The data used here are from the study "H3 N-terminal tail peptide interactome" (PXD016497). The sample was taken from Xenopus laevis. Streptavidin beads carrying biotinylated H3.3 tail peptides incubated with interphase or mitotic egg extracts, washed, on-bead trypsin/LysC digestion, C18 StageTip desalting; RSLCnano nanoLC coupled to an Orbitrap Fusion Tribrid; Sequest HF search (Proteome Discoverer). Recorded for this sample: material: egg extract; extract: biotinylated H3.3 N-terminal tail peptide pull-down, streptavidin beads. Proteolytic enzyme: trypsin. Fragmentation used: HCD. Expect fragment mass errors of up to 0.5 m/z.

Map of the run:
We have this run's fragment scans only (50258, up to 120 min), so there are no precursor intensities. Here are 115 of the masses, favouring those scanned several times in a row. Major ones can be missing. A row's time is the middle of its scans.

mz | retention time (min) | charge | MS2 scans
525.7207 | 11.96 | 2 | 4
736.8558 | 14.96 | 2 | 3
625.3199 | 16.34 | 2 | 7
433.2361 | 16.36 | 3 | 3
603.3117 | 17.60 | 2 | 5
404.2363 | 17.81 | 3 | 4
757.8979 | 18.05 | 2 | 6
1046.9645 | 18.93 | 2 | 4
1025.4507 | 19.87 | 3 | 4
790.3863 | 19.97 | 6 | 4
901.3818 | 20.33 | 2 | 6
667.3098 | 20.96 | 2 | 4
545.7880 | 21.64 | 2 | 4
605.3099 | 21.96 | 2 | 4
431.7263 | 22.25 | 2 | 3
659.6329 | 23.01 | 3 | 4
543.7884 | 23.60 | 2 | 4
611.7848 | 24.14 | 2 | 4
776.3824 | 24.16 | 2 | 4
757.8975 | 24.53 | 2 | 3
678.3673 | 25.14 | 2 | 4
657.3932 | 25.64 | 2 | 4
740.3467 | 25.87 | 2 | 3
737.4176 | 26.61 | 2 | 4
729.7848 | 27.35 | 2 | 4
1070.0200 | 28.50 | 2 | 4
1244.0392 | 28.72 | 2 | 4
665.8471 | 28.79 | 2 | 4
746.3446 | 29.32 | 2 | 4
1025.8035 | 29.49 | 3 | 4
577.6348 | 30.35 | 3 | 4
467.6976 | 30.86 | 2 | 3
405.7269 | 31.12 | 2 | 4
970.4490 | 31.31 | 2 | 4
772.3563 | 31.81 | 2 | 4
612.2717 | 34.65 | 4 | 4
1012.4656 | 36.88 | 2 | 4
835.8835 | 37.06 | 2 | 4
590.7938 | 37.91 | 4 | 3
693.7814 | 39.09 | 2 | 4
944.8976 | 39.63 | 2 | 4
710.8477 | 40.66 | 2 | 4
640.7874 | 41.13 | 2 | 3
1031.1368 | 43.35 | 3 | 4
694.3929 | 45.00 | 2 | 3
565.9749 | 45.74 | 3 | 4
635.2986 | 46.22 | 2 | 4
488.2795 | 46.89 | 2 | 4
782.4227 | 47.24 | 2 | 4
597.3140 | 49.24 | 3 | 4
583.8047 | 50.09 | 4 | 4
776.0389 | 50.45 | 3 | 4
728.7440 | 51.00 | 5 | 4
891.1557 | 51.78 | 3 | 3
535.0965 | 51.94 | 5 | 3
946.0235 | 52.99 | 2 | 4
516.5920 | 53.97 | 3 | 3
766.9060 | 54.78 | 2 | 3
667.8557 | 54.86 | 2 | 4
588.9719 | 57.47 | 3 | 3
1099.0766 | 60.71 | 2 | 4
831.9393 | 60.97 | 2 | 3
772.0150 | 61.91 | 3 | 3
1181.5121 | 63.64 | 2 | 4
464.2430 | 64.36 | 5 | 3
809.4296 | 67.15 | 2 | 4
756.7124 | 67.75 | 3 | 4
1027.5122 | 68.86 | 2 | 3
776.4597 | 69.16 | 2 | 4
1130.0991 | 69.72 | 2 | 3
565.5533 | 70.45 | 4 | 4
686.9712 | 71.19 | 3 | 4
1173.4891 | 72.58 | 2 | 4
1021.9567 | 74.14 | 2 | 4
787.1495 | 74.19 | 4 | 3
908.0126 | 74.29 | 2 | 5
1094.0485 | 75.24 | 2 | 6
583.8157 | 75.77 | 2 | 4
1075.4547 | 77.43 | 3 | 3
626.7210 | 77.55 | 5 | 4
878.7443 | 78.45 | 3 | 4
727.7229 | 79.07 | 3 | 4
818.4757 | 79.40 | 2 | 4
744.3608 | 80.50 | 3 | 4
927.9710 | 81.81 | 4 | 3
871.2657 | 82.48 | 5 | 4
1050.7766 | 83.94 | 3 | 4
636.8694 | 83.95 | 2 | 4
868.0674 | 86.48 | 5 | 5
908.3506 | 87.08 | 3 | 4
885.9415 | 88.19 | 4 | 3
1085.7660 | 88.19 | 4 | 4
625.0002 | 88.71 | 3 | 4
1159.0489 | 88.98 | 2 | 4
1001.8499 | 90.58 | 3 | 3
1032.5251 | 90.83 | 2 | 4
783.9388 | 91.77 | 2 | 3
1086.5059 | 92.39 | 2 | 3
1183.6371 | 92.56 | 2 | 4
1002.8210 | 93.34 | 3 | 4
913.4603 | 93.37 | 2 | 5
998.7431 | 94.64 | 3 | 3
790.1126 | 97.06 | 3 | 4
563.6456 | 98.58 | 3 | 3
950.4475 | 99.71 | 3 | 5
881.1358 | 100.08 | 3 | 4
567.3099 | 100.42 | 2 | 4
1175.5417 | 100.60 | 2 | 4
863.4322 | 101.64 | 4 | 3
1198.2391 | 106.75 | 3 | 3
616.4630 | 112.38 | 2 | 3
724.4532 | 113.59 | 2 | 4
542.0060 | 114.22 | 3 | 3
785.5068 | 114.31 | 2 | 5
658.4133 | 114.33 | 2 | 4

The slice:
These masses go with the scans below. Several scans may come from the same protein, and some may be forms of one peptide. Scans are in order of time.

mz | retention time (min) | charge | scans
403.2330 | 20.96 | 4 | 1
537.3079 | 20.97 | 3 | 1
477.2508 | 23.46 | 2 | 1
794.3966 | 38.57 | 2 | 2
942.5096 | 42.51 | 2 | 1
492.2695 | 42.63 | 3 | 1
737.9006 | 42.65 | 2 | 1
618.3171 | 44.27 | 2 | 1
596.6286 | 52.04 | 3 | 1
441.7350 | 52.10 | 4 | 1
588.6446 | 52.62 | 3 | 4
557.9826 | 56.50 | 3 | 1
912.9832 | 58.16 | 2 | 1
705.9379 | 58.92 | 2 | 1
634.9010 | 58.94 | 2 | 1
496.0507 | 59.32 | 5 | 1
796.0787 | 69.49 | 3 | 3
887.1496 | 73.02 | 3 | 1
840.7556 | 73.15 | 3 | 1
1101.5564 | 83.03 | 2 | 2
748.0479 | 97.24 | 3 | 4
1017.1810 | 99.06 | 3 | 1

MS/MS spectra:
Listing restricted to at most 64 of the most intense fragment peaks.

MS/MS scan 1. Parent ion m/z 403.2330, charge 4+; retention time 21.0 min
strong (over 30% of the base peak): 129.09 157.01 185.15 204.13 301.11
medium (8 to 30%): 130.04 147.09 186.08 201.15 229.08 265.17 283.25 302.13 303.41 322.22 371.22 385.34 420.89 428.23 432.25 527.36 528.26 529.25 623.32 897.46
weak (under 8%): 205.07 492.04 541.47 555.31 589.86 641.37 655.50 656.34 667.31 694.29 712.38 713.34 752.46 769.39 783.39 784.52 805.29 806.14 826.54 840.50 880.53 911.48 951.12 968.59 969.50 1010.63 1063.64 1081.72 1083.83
Shortlist:
1. ALKDVKGQIGAPMPGK (confidence 99%)
From: Pyruvate carboxylase (LOC108715122, A0A1L8GCZ4)
Explained peaks:
y1	147.09
y2	204.13
y3	301.11
y4	432.25
y5	529.25
y5++	265.17
b2	185.15
b4	428.23
b5	527.36
b7	712.38
b8	840.50
b8++	420.89
b10	1010.63
b11	1081.72
b11++	541.47
b12++	589.86
y1-H2O	129.09
y3-H2O	283.25
b11-H2O	1063.64
b3++ or a2	157.01
b5 isotope	528.26

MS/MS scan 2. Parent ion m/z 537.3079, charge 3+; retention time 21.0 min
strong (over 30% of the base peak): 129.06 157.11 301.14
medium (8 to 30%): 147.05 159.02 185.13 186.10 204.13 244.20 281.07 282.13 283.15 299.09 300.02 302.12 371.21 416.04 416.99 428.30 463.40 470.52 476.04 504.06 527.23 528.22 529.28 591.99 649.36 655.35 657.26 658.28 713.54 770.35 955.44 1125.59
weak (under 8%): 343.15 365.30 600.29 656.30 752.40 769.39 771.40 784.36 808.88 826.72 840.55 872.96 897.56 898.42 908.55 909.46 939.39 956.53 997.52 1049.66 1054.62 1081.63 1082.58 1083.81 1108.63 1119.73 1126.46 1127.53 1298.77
Same neutral mass as scan 1, at another charge and at about the same time. The peaks in common include that scan's b4, b5, b8, b11, y1, y2, y3 and y5.
Shortlist:
1. ALKDVKGQIGAPMPGK (confidence 99%)
From: Pyruvate carboxylase (LOC108715122, A0A1L8GCZ4)
Explained peaks:
y1	147.05
y2	204.13
y3	301.14
y5	529.28
y6	600.29
y7	657.26
y8	770.35
y10	955.44
y12++	591.99
y13++	649.36
y14++	713.54
y14+++	476.04
b2	185.13
b4	428.30
b5	527.23
b8	840.55
b8+++	281.07
b11	1081.63
y1-H2O	129.06
a2	157.11
b6 or b13++	655.35
y7 isotope	658.28
y8 isotope	771.40
y10 isotope	956.53
b11 isotope	1082.58

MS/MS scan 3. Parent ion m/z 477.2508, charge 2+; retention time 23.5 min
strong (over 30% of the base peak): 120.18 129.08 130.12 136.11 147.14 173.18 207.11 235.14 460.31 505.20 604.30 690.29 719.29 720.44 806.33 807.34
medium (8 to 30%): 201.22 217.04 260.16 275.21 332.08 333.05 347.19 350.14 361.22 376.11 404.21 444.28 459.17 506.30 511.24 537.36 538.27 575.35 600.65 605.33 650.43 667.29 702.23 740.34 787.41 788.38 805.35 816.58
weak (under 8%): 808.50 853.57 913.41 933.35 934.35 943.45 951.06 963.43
Shortlist:
1. FSDVTGSIK (confidence 99%)
From: Myoferlin isoform X1 (myof.L, A0A8J0T9Y7)
Explained peaks:
y1	147.14
y2	260.16
y3	347.19
y4	404.21
y5	505.20
y6	604.30
y7	719.29
y8	806.33
b2	235.14
b3	350.14
y1-H2O	129.08
y8-H2O	788.38
b2-H2O	217.04
b3-H2O	332.08
a2	207.11
y5 isotope	506.30
y6 isotope	605.33
y7 isotope	720.44

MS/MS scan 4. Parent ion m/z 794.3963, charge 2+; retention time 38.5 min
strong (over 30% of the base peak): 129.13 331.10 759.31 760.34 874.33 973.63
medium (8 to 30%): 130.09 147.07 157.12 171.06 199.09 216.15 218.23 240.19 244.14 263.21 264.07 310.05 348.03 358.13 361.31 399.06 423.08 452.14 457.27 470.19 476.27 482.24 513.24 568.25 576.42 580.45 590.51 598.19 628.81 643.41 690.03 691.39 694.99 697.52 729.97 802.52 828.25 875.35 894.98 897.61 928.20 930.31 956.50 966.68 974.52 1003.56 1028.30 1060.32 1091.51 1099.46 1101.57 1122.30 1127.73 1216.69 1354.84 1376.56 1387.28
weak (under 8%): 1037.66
Shortlist:
1. GVTNDQVDPSVDTLK (confidence 99%)
From: RNA 3'-terminal phosphate cyclase-like protein (rcl1.S, Q2NLA9)
Explained peaks:
y1	147.07
y3	361.31
y4	476.27
y7	759.31
y8	874.33
y9	973.63
y10	1101.57
y11	1216.69
b2	157.12
y9-NH3	956.50
b3-H2O	240.19
b5-NH3	470.19
b6-NH3	598.19
a2	129.13
y7 isotope	760.34
y8 isotope	875.35
y9 isotope	974.52

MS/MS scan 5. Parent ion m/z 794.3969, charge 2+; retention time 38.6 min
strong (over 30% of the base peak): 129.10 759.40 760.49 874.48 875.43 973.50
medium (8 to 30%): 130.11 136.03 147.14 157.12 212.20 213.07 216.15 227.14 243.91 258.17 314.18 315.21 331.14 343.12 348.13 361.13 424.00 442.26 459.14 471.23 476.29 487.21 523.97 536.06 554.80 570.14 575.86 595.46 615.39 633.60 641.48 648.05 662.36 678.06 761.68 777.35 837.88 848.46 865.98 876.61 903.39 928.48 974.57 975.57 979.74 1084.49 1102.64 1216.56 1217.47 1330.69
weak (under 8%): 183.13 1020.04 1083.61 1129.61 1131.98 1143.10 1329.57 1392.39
The same precursor as scan 4 and at about the same time. Shared peaks include scan 4's b2, y1, y3, y4, y7, y8, y9 and y11.
Shortlist:
1. GVTNDQVDPSVDTLK (confidence 99%)
From: RNA 3'-terminal phosphate cyclase-like protein (rcl1.S, Q2NLA9)
Explained peaks:
y1	147.14
y3	361.13
y4	476.29
y6	662.36
y7	759.40
y8	874.48
y9	973.50
y11	1216.56
y12	1330.69
b2	157.12
b3	258.17
b5	487.21
b6	615.39
y10-H2O	1083.61
a2	129.10
a5 or y4-NH3	459.14
a11 or y10-NH3	1084.49
y8 isotope	875.43
y11 isotope	1217.47

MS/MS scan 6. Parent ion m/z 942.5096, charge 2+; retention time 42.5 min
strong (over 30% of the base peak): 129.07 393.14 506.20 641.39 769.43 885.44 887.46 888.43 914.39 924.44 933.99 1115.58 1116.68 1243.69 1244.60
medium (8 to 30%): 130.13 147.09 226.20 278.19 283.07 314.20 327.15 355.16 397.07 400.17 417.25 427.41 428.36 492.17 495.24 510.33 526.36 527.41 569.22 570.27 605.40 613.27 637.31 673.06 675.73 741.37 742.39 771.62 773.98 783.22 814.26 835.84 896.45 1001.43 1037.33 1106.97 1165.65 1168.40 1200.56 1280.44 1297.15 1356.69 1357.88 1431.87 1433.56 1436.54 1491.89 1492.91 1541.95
Shortlist:
1. DVKGQIGAPMPGKVIDMK (confidence 99%)
From: Pyruvate carboxylase (LOC108715122, A0A1L8GCZ4)
Explained peaks:
y1	147.09
y2	278.19
y3	393.14
y4	506.20
y5	605.40
y8	887.46
y10	1115.58
y12	1243.69
y13	1356.69
y15++	771.62
y17++	885.44
b4	400.17
b6	641.39
b8	769.43
b15	1491.89
y1-H2O	129.07
b5-H2O	510.33
a8	741.37
a6 or y12-H2O++	613.27
y8 isotope	888.43
y10 isotope	1116.68
y12 isotope	1244.60
y13 isotope	1357.88
b15 isotope	1492.91

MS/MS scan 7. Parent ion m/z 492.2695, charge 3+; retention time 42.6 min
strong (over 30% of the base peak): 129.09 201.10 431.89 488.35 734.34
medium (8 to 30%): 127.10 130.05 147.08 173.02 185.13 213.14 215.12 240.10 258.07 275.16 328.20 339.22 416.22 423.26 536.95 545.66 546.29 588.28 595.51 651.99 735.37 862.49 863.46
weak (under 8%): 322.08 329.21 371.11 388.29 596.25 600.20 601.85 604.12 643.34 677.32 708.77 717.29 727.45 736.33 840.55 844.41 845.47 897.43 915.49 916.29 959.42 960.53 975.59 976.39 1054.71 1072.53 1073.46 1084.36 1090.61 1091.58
Shortlist:
1. GDIVDIKGMGTIQK (confidence 99%)
From: Large ribosomal subunit protein eL21 (rpl21.L, Q7SZB3)
Explained peaks:
y1	147.08
y2	275.16
y3	388.29
y5	546.29
y6	677.32
y6++	339.22
y7	734.34
y8	862.49
y8++	431.89
y9	975.59
y9++	488.35
y10	1090.61
y10++	545.66
y11++	595.51
y12++	651.99
b2	173.02
y1-H2O	129.09
y7-NH3	717.29
y8-H2O	844.41
y8-NH3	845.47
y10-H2O	1072.53
y10-H2O++	536.95
a3 or y2-NH3	258.07
y7 isotope	735.37
y9 isotope	976.39
y10-H2O isotope	1073.46

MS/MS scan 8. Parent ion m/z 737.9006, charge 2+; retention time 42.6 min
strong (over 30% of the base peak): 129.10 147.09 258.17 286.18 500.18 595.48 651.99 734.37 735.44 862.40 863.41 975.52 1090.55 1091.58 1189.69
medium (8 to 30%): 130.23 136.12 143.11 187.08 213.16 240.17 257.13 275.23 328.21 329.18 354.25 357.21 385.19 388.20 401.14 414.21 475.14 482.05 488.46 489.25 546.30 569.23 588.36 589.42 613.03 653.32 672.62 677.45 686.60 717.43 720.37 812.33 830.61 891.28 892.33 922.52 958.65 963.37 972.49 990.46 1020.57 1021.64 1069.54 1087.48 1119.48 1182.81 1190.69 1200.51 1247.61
The same neutral mass as scan 7, at another charge and at about the same time. The peaks in common include that scan's y6, y7, y8, y9, y9++, y10, y11++ and y12++.
Shortlist:
1. GDIVDIKGMGTIQK (confidence 99%)
From: Large ribosomal subunit protein eL21 (rpl21.L, Q7SZB3)
Explained peaks:
y1	147.09
y2	275.23
y3	388.20
y4	489.25
y5	546.30
y6	677.45
y7	734.37
y8	862.40
y9	975.52
y9++	488.46
y10	1090.55
y11	1189.69
y11++	595.48
y12++	651.99
b3	286.18
b4	385.19
b5	500.18
b11	1087.48
b12	1200.51
y1-H2O	129.10
y2-H2O	257.13
b11-H2O	1069.54
a3	258.17
a4	357.21
y7 isotope	735.44
y8 isotope	863.41
y10 isotope	1091.58
y11 isotope	1190.69

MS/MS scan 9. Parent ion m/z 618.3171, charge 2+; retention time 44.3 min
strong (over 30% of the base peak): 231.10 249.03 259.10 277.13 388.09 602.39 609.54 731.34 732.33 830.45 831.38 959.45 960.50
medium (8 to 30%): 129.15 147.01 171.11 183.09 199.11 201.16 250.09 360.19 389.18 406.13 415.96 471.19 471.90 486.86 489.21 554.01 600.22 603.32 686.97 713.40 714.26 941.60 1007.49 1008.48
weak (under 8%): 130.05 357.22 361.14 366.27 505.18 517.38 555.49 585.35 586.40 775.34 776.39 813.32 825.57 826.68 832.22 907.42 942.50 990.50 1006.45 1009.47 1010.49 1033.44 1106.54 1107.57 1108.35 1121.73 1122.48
Shortlist:
1. EFEVELERGK (confidence 99%)
From: Pyruvate carboxylase (LOC108715122, A0A1L8GCZ4)
Explained peaks:
y1	147.01
y3	360.19
y4	489.21
y5	602.39
y6	731.34
y6++	366.27
y7	830.45
y7++	415.96
y8	959.45
y9	1106.54
y9++	554.01
b2	277.13
b3	406.13
b4	505.18
y1-H2O	129.15
y5-NH3	585.35
y6-H2O	713.40
y6-H2O++	357.22
y7-NH3	813.32
b2-H2O	259.10
b3-H2O	388.09
a2	249.03
y4-H2O or y8-H2O++	471.19
prec-H2O++	609.54
y3 isotope	361.14
b3-H2O isotope	389.18
y5 isotope	603.32
y6 isotope	732.33
y7 isotope	831.38
y8 isotope	960.50

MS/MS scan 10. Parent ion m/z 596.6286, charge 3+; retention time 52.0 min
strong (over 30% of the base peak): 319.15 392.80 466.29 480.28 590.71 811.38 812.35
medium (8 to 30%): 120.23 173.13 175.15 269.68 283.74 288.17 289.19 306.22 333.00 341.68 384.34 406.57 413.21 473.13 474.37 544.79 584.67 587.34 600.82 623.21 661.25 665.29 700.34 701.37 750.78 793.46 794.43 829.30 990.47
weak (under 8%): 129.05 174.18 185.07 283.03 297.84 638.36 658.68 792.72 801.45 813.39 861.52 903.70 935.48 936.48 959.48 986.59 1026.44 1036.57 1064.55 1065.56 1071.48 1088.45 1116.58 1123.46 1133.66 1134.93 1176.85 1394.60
Shortlist:
1. AGQREVFFELNGQLR and an aluminium ion in place of three protons (+23.958 Da), position not fixed by the fragments (confidence 90%)
From: Pyruvate carboxylase (LOC108715122, A0A1L8GCZ4)
Explained peaks:
y1	175.15
y2	288.17
y4	473.13
y5	587.34
y6	700.34
y7	829.30
y9	1123.46
b2	129.05
b4	413.21
b5++	283.74
b6	665.29
b6++	333.00
b8++	480.28
b9	1088.45
b9++	544.79
b13++	750.78
b7-H2O	794.43
b9-NH3	1071.48
prec-H2O+++	590.71
y6 isotope	701.37

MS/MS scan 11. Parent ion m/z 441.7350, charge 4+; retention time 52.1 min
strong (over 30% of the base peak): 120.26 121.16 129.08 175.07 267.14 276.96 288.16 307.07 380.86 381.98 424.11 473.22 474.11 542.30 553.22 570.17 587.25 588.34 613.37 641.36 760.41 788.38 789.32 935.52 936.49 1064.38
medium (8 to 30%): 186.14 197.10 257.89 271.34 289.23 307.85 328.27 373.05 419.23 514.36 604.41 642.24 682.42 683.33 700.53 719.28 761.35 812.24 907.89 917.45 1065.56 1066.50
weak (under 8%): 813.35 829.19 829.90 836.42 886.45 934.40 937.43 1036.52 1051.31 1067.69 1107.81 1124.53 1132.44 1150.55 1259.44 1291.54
Relative to scan 10, the neutral mass is about 23.95 Da lighter. The peaks in common include scan 10's b2, y1, y2, y4, y5 and y6. Shifted by that mass: scan 10's b6 to 641.36, b9 to 1064.38.
Shortlist:
1. AGQREVFFELNGQLR (confidence 99%)
From: Pyruvate carboxylase (LOC108715122, A0A1L8GCZ4)
Explained peaks:
y1	175.07
y2	288.16
y4	473.22
y5	587.25
y6	700.53
b2	129.08
b5	542.30
b6	641.36
b7	788.38
b8	935.52
b9	1064.38
b11	1291.54
y6-H2O	682.42
b8-H2O	917.45
a9	1036.52
y4 isotope	474.11
y5 isotope	588.34
b6 isotope	642.24
b9 isotope	1065.56

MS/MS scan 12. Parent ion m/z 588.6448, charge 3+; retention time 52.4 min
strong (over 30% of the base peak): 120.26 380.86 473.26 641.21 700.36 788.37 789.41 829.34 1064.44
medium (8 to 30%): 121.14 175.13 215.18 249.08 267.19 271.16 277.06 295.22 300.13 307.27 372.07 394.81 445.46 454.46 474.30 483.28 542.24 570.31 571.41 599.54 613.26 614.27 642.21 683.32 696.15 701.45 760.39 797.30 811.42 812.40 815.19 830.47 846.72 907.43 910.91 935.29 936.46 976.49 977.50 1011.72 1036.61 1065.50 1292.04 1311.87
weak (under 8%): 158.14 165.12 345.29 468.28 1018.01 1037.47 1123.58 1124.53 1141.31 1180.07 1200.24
Same neutral mass as scan 11, in a different charge state and at about the same time. Shared peaks include scan 11's b5, b6, b7, b8, b9, y1, y4 and y6.
Shortlist:
1. AGQREVFFELNGQLR (confidence 99%)
From: Pyruvate carboxylase (LOC108715122, A0A1L8GCZ4)
Explained peaks:
y1	175.13
y4	473.26
y6	700.36
y7	829.34
y8	976.49
y9	1123.58
b5	542.24
b6	641.21
b7	788.37
b7++	394.81
b8	935.29
b8++	468.28
b9	1064.44
y1-NH3	158.14
y2-NH3	271.16
y5-NH3	570.31
y6-NH3	683.32
y7-H2O	811.42
a6	613.26
y4 isotope	474.30
b6 isotope	642.21
y6 isotope	701.45
b7 isotope	789.41
y7 isotope	830.47
b8 isotope	936.46
y8 isotope	977.50
b9 isotope	1065.50

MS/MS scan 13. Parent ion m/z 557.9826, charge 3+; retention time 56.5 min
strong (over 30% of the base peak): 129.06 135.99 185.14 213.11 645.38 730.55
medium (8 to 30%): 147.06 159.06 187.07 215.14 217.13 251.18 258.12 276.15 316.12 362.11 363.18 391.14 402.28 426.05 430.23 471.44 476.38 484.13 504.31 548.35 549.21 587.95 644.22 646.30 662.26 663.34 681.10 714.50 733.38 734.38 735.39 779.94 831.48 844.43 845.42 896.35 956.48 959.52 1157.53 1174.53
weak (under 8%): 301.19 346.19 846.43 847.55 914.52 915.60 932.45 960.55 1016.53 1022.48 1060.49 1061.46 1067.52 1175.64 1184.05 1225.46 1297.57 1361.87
Shortlist:
1. VIVWNTKDVILDEK (confidence 99%)
From: Myoferlin isoform X1 (myof.L, A0A8J0T9Y7)
Explained peaks:
y1	147.06
y2	276.15
y3	391.14
y4	504.31
y7	831.48
y8	959.52
y9	1060.49
y10	1174.53
y10++	587.95
y11++	681.10
y12++	730.55
b2	213.11
b8	956.48
y1-H2O	129.06
y2-H2O	258.12
y8-H2O++	471.44
a2	185.14
Imm-W	159.06
y8 isotope	960.55
y10 isotope	1175.64

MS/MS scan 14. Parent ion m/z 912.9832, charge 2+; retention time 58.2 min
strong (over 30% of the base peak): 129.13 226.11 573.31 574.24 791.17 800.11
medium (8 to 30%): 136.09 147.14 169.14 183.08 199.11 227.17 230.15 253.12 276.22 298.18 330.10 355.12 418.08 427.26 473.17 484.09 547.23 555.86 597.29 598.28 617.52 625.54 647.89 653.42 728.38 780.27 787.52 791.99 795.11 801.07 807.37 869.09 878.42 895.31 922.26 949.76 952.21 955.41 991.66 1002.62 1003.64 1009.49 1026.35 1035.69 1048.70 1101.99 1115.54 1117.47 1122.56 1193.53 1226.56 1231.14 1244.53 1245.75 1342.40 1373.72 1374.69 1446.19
Shortlist:
1. LLPQEELNTTLPAEEK (confidence 99%)
From: Serine/threonine-protein phosphatase 6 regulatory subunit 1 isoform X1 (ppp6r1.S, A0A8J0T7G9)
Explained peaks:
y1	147.14
y2	276.22
y5	573.31
y7	787.52
y9	1002.62
y10	1115.54
y11	1244.53
y12	1373.72
y14++	800.11
y1-H2O	129.13
y14-H2O++	791.17
b10-NH3	1122.56
a2	199.11
y5 isotope	574.24

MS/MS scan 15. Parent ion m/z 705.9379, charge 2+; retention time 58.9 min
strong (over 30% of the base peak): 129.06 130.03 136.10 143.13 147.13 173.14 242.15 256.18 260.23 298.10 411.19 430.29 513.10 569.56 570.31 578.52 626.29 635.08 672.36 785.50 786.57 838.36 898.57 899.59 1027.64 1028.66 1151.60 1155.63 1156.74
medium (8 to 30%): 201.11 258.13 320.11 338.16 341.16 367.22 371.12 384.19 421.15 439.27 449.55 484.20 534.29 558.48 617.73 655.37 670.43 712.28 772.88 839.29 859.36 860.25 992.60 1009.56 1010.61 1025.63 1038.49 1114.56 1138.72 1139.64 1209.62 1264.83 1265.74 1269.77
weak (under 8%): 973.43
Shortlist:
1. AALQELLNKGLIK (confidence 99%)
From: 40S ribosomal protein S25 (rps25.L, A0A8J0T8P6)
Explained peaks:
y1	147.13
y2	260.23
y4	430.29
y5	558.48
y6	672.36
y7	785.50
y8	898.57
y9	1027.64
y10	1155.63
y10++	578.52
y11++	635.08
y12++	670.43
b2	143.13
b3	256.18
b4	384.19
b6	626.29
b10	1038.49
b11	1151.60
b12	1264.83
y1-H2O	129.06
y2-H2O	242.15
y6-NH3	655.37
y9-H2O	1009.56
y10-NH3	1138.72
b4-NH3	367.22
y7 isotope	786.57
y8 isotope	899.59
y9-H2O isotope	1010.61
y9 isotope	1028.66
y10-NH3 isotope	1139.64
y10 isotope	1156.74

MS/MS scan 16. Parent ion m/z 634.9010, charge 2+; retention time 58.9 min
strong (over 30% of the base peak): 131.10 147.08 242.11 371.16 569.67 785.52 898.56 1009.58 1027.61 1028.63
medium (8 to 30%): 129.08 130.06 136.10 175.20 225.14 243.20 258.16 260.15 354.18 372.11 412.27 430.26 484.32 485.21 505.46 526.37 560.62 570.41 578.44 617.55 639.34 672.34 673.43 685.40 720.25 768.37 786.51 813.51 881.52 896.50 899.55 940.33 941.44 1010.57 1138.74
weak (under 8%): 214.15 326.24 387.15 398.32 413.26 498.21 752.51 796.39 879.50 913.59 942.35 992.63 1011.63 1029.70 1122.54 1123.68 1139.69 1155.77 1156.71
Against scan 15, the neutral mass is about 142.07 Da lighter. The peaks in common include scan 15's y2, y4, y6, y7, y8, y9, y10 and y10++. Shifted by that mass: scan 15's b4 to 242.11 (b2 here), b6 to 484.32 (b4 here), b10 to 896.50 (b8 here), b11 to 1009.58 (b9 here), b12 to 1122.54 (b10 here).
Shortlist:
1. LQELLNKGLIK (confidence 99%)
From: 40S ribosomal protein S25 (rps25.L, A0A8J0T8P6)
Explained peaks:
y1	147.08
y2	260.15
y4	430.26
y6	672.34
y7	785.52
y8	898.56
y9	1027.61
y10	1155.77
y10++	578.44
b2	242.11
b3	371.16
b4	484.32
b8	896.50
b9	1009.58
b10	1122.54
y1-H2O	129.08
y4-H2O	412.27
y8-NH3	881.52
y10-NH3	1138.74
b2-NH3	225.14
b3-NH3	354.18
b8-NH3	879.50
b9-NH3	992.63
a2	214.15
b9++ or y9-H2O++	505.46
b3 isotope	372.11
y6 isotope	673.43
y7 isotope	786.51
y8 isotope	899.55
y9 isotope	1028.63
b10 isotope	1123.68

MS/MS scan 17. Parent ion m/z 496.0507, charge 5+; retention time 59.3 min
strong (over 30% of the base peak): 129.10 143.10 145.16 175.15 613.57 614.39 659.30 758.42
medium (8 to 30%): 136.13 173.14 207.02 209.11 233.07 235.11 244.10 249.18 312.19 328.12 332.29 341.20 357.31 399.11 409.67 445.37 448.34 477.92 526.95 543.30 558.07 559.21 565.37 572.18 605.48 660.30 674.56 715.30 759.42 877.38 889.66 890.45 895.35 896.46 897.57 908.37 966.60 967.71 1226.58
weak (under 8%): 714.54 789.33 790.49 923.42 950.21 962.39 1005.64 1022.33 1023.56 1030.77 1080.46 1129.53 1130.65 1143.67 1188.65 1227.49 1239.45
Shortlist:
1. GLTALDKDSFSDPYAHVSFLHR (confidence 99%)
From: Myoferlin isoform X1 (myof.L, A0A8J0T9Y7)
Explained peaks:
y1	175.15
y2	312.19
y4	572.18
y5	659.30
y6	758.42
y7	895.35
y8	966.60
y9	1129.53
y9++	565.37
y10	1226.58
y12++	715.30
y15++	889.66
y7-H2O	877.38
b11-H2O++	559.21
a2	143.10
a3	244.10
a6	543.30
b13++ or y17+++	674.56
Imm-Y	136.13
y5 isotope	660.30
y7 isotope	896.46
y10 isotope	1227.49

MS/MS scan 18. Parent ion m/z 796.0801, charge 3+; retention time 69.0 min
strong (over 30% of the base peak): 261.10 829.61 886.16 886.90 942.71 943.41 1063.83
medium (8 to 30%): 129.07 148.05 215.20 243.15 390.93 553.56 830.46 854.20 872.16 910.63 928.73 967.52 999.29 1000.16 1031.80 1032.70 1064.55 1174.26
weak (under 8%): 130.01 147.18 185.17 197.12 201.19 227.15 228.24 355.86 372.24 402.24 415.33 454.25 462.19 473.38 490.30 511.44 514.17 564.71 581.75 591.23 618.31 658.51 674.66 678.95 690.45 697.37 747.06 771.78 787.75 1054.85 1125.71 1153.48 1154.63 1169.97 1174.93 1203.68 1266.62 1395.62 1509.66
Shortlist:
1. KVYVKPDM(+15.99)HLEGEDLLLEIE (confidence 99%)
From: Pyruvate carboxylase (LOC108715122, A0A1L8GCZ4)
Explained peaks:
y1	148.05
y2	261.10
b2	228.24
b4	490.30
b5	618.31
b11++	678.95
b13++	771.78
b14++	829.61
b14+++	553.56
b15++	886.16
b16++	942.71
b17++	999.29
b18++	1063.83
y2-H2O	243.15
y3-H2O	372.24
b4-NH3	473.38
b6-H2O	697.37
b12-H2O	1395.62

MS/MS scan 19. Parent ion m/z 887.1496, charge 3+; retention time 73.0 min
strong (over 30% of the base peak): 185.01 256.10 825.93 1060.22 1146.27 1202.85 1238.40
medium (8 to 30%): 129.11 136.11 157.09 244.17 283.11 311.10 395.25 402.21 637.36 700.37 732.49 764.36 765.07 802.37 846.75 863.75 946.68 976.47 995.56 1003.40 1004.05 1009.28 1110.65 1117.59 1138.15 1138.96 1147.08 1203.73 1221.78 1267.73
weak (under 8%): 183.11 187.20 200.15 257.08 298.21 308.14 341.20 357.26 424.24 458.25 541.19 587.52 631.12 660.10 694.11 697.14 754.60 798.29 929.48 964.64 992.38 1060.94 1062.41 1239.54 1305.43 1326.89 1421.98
Shortlist:
1. ALALGDLNKAGQREVFFELNGQLR (confidence 99%)
From: Pyruvate carboxylase (LOC108715122, A0A1L8GCZ4)
Explained peaks:
y5	587.52
y6	700.37
y8	976.47
y12++	754.60
y14++	846.75
y16++	946.68
y17++	1003.40
y18++	1060.22
y19++	1117.59
y20++	1146.27
y21++	1202.85
y21+++	802.37
y22++	1238.40
y22+++	825.93
y23+++	863.75
b2	185.01
b3	256.10
b6	541.19
a4	341.20
a2 or y1-H2O	157.09

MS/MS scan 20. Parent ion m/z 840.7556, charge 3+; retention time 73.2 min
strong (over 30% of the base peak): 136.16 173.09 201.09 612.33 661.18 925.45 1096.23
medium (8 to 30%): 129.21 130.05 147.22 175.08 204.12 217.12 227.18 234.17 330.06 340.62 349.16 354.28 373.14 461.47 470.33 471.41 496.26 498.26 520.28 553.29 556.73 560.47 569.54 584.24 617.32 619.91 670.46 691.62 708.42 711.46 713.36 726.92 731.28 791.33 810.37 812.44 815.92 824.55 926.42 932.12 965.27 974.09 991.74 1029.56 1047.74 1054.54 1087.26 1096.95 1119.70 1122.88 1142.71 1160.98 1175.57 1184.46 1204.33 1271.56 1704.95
Shortlist:
1. TVEPPFKPLLQSEEDVSQFDSK (confidence 99%)
From: Ribosomal protein S6 kinase (rps6kb1.L, A0A1L8HFU6)
Explained peaks:
y1	147.22
y2	234.17
y3	349.16
y3++	175.08
y4	496.26
y6	711.46
y7	810.37
y8	925.45
y9	1054.54
y18++	1047.74
y19++	1096.23
y19+++	731.28
y20++	1160.98
b2	201.09
b3	330.06
y1-H2O	129.21
y2-NH3	217.12
a2	173.09

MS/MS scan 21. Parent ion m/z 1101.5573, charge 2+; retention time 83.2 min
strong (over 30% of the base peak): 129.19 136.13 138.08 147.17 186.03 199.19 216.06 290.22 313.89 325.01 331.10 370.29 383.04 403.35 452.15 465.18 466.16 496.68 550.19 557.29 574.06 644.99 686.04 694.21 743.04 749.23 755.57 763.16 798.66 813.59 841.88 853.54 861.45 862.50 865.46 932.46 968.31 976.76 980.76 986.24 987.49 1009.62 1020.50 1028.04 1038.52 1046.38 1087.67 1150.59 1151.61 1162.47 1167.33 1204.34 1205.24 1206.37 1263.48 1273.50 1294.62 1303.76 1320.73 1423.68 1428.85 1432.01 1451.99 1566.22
Shortlist:
1. LLSQDPNNGLSSDPTLFLDR (confidence 99%)
From: Transportin-3 (XELAEV_18020868mg, A0A974D8I7)
Explained peaks:
y2	290.22
y3	403.35
y4	550.19
y7	861.45
y10	1150.59
y12	1320.73
b5	557.29
b8-NH3	865.46
a2	199.19
y10 isotope	1151.61

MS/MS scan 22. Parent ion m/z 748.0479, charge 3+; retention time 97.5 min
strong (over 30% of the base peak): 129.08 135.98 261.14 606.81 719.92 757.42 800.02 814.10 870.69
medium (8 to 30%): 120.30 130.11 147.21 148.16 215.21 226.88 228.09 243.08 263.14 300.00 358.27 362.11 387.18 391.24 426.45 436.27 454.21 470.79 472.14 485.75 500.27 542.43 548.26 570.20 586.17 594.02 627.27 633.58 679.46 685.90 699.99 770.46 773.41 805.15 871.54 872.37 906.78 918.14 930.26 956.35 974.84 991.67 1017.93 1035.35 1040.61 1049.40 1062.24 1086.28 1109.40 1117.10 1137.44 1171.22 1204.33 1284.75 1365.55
Compared with scan 18, this peptide measures about 144.10 Da lighter. Shared peaks include that scan's y1 and y2. Moved by the same mass, divided by the ion's charge: scan 18's b11++ to 606.81 (b10++ here), b13++ to 699.99 (b12++ here), b14++ to 757.42 (b13++ here), b15++ to 814.10 (b14++ here), b16++ to 870.69 (b15++ here).
Shortlist:
1. VYVKPDMHLEGEDLLLEIE (confidence 99%)
From: Pyruvate carboxylase (LOC108715122, A0A1L8GCZ4)
Explained peaks:
y1	148.16
y2	261.14
b2	263.14
b3	362.11
b8++	485.75
b9++	542.43
b10++	606.81
b12++	699.99
b13++	757.42
b14++	814.10
b15++	870.69
b17++	991.67
b16-H2O++	918.14
Imm-Y	135.98

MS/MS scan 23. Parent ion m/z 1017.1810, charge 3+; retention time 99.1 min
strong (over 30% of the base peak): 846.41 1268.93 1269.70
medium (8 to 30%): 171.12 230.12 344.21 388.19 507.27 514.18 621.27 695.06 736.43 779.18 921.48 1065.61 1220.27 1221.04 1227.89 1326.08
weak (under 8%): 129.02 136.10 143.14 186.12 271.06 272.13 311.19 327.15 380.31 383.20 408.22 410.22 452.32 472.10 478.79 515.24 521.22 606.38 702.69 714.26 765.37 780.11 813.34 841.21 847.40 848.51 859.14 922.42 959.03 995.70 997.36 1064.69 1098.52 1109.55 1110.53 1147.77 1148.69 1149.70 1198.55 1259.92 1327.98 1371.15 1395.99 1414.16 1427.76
Shortlist:
1. AVTQNPPNVVVEIFDYDQVGKDEFLGR (confidence 90%)
From: Myoferlin isoform X1 (myof.L, A0A8J0T9Y7)
Explained peaks:
y5	621.27
y5++	311.19
y6	736.43
y21++	1220.27
y22++	1268.93
y23++	1326.08
b2	171.12
b3	272.13
b5	514.18
y3-H2O	327.15
b4-NH3	383.20
a2	143.14
y22+++ or y7-H2O	846.41
y8 or b9	921.48
Imm-Y	136.10

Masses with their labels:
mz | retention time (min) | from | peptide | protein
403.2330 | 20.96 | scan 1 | ALKDVKGQIGAPMPGK | Pyruvate carboxylase (A0A1L8GCZ4)
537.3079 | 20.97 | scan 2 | ALKDVKGQIGAPMPGK | Pyruvate carboxylase (A0A1L8GCZ4)
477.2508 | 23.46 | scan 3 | FSDVTGSIK | myof.L
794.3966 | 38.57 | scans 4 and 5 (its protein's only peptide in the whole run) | GVTNDQVDPSVDTLK | rcl1.S (rests on one peptide)
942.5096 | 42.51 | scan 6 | DVKGQIGAPMPGKVIDMK | Pyruvate carboxylase (A0A1L8GCZ4)
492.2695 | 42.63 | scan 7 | GDIVDIKGMGTIQK | rpl21.L
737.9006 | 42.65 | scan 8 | GDIVDIKGMGTIQK | rpl21.L
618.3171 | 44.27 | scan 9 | EFEVELERGK | Pyruvate carboxylase (A0A1L8GCZ4)
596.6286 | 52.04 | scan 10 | AGQREVFFELNGQLR, carrying an aluminium ion in place of three protons (+23.958 Da) at an undetermined site | Pyruvate carboxylase (A0A1L8GCZ4)
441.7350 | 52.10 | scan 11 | AGQREVFFELNGQLR | Pyruvate carboxylase (A0A1L8GCZ4)
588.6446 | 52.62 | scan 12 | AGQREVFFELNGQLR | Pyruvate carboxylase (A0A1L8GCZ4)
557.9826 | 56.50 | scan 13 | VIVWNTKDVILDEK | myof.L
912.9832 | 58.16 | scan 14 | LLPQEELNTTLPAEEK | ppp6r1.S
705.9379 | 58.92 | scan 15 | AALQELLNKGLIK | rps25.L
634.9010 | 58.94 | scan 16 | LQELLNKGLIK | rps25.L
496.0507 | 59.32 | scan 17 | GLTALDKDSFSDPYAHVSFLHR | myof.L
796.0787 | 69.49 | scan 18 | KVYVKPDM(+15.99)HLEGEDLLLEIE | Pyruvate carboxylase (A0A1L8GCZ4)
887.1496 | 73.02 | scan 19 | ALALGDLNKAGQREVFFELNGQLR | Pyruvate carboxylase (A0A1L8GCZ4)
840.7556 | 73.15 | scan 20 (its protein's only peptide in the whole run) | TVEPPFKPLLQSEEDVSQFDSK | rps6kb1.L (rests on one peptide)
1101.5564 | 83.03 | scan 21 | LLSQDPNNGLSSDPTLFLDR | Transportin-3 (A0A974D8I7)
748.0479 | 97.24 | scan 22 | VYVKPDMHLEGEDLLLEIE | Pyruvate carboxylase (A0A1L8GCZ4)
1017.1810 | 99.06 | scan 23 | AVTQNPPNVVVEIFDYDQVGKDEFLGR | myof.L

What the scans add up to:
- Scans 1, 2, 6, 9, 10, 11, 12, 18, 19 and 22: 7 peptides of Pyruvate carboxylase (LOC108715122, A0A1L8GCZ4). These scans cover residues 1046-1055, 1061-1084, 1103-1123 and 1158-1177 of its 1177 residues.
- Scans 3, 13, 17 and 23: 4 peptides of Myoferlin isoform X1 (myof.L, A0A8J0T9Y7). These scans cover residues 886-894, 1147-1168, 1200-1226 and 1822-1835 of its 2086 residues.
- Scans 15 and 16: 2 peptides of 40S ribosomal protein S25 (rps25.L, A0A8J0T8P6). These scans cover residues 123-135 of its 162 residues.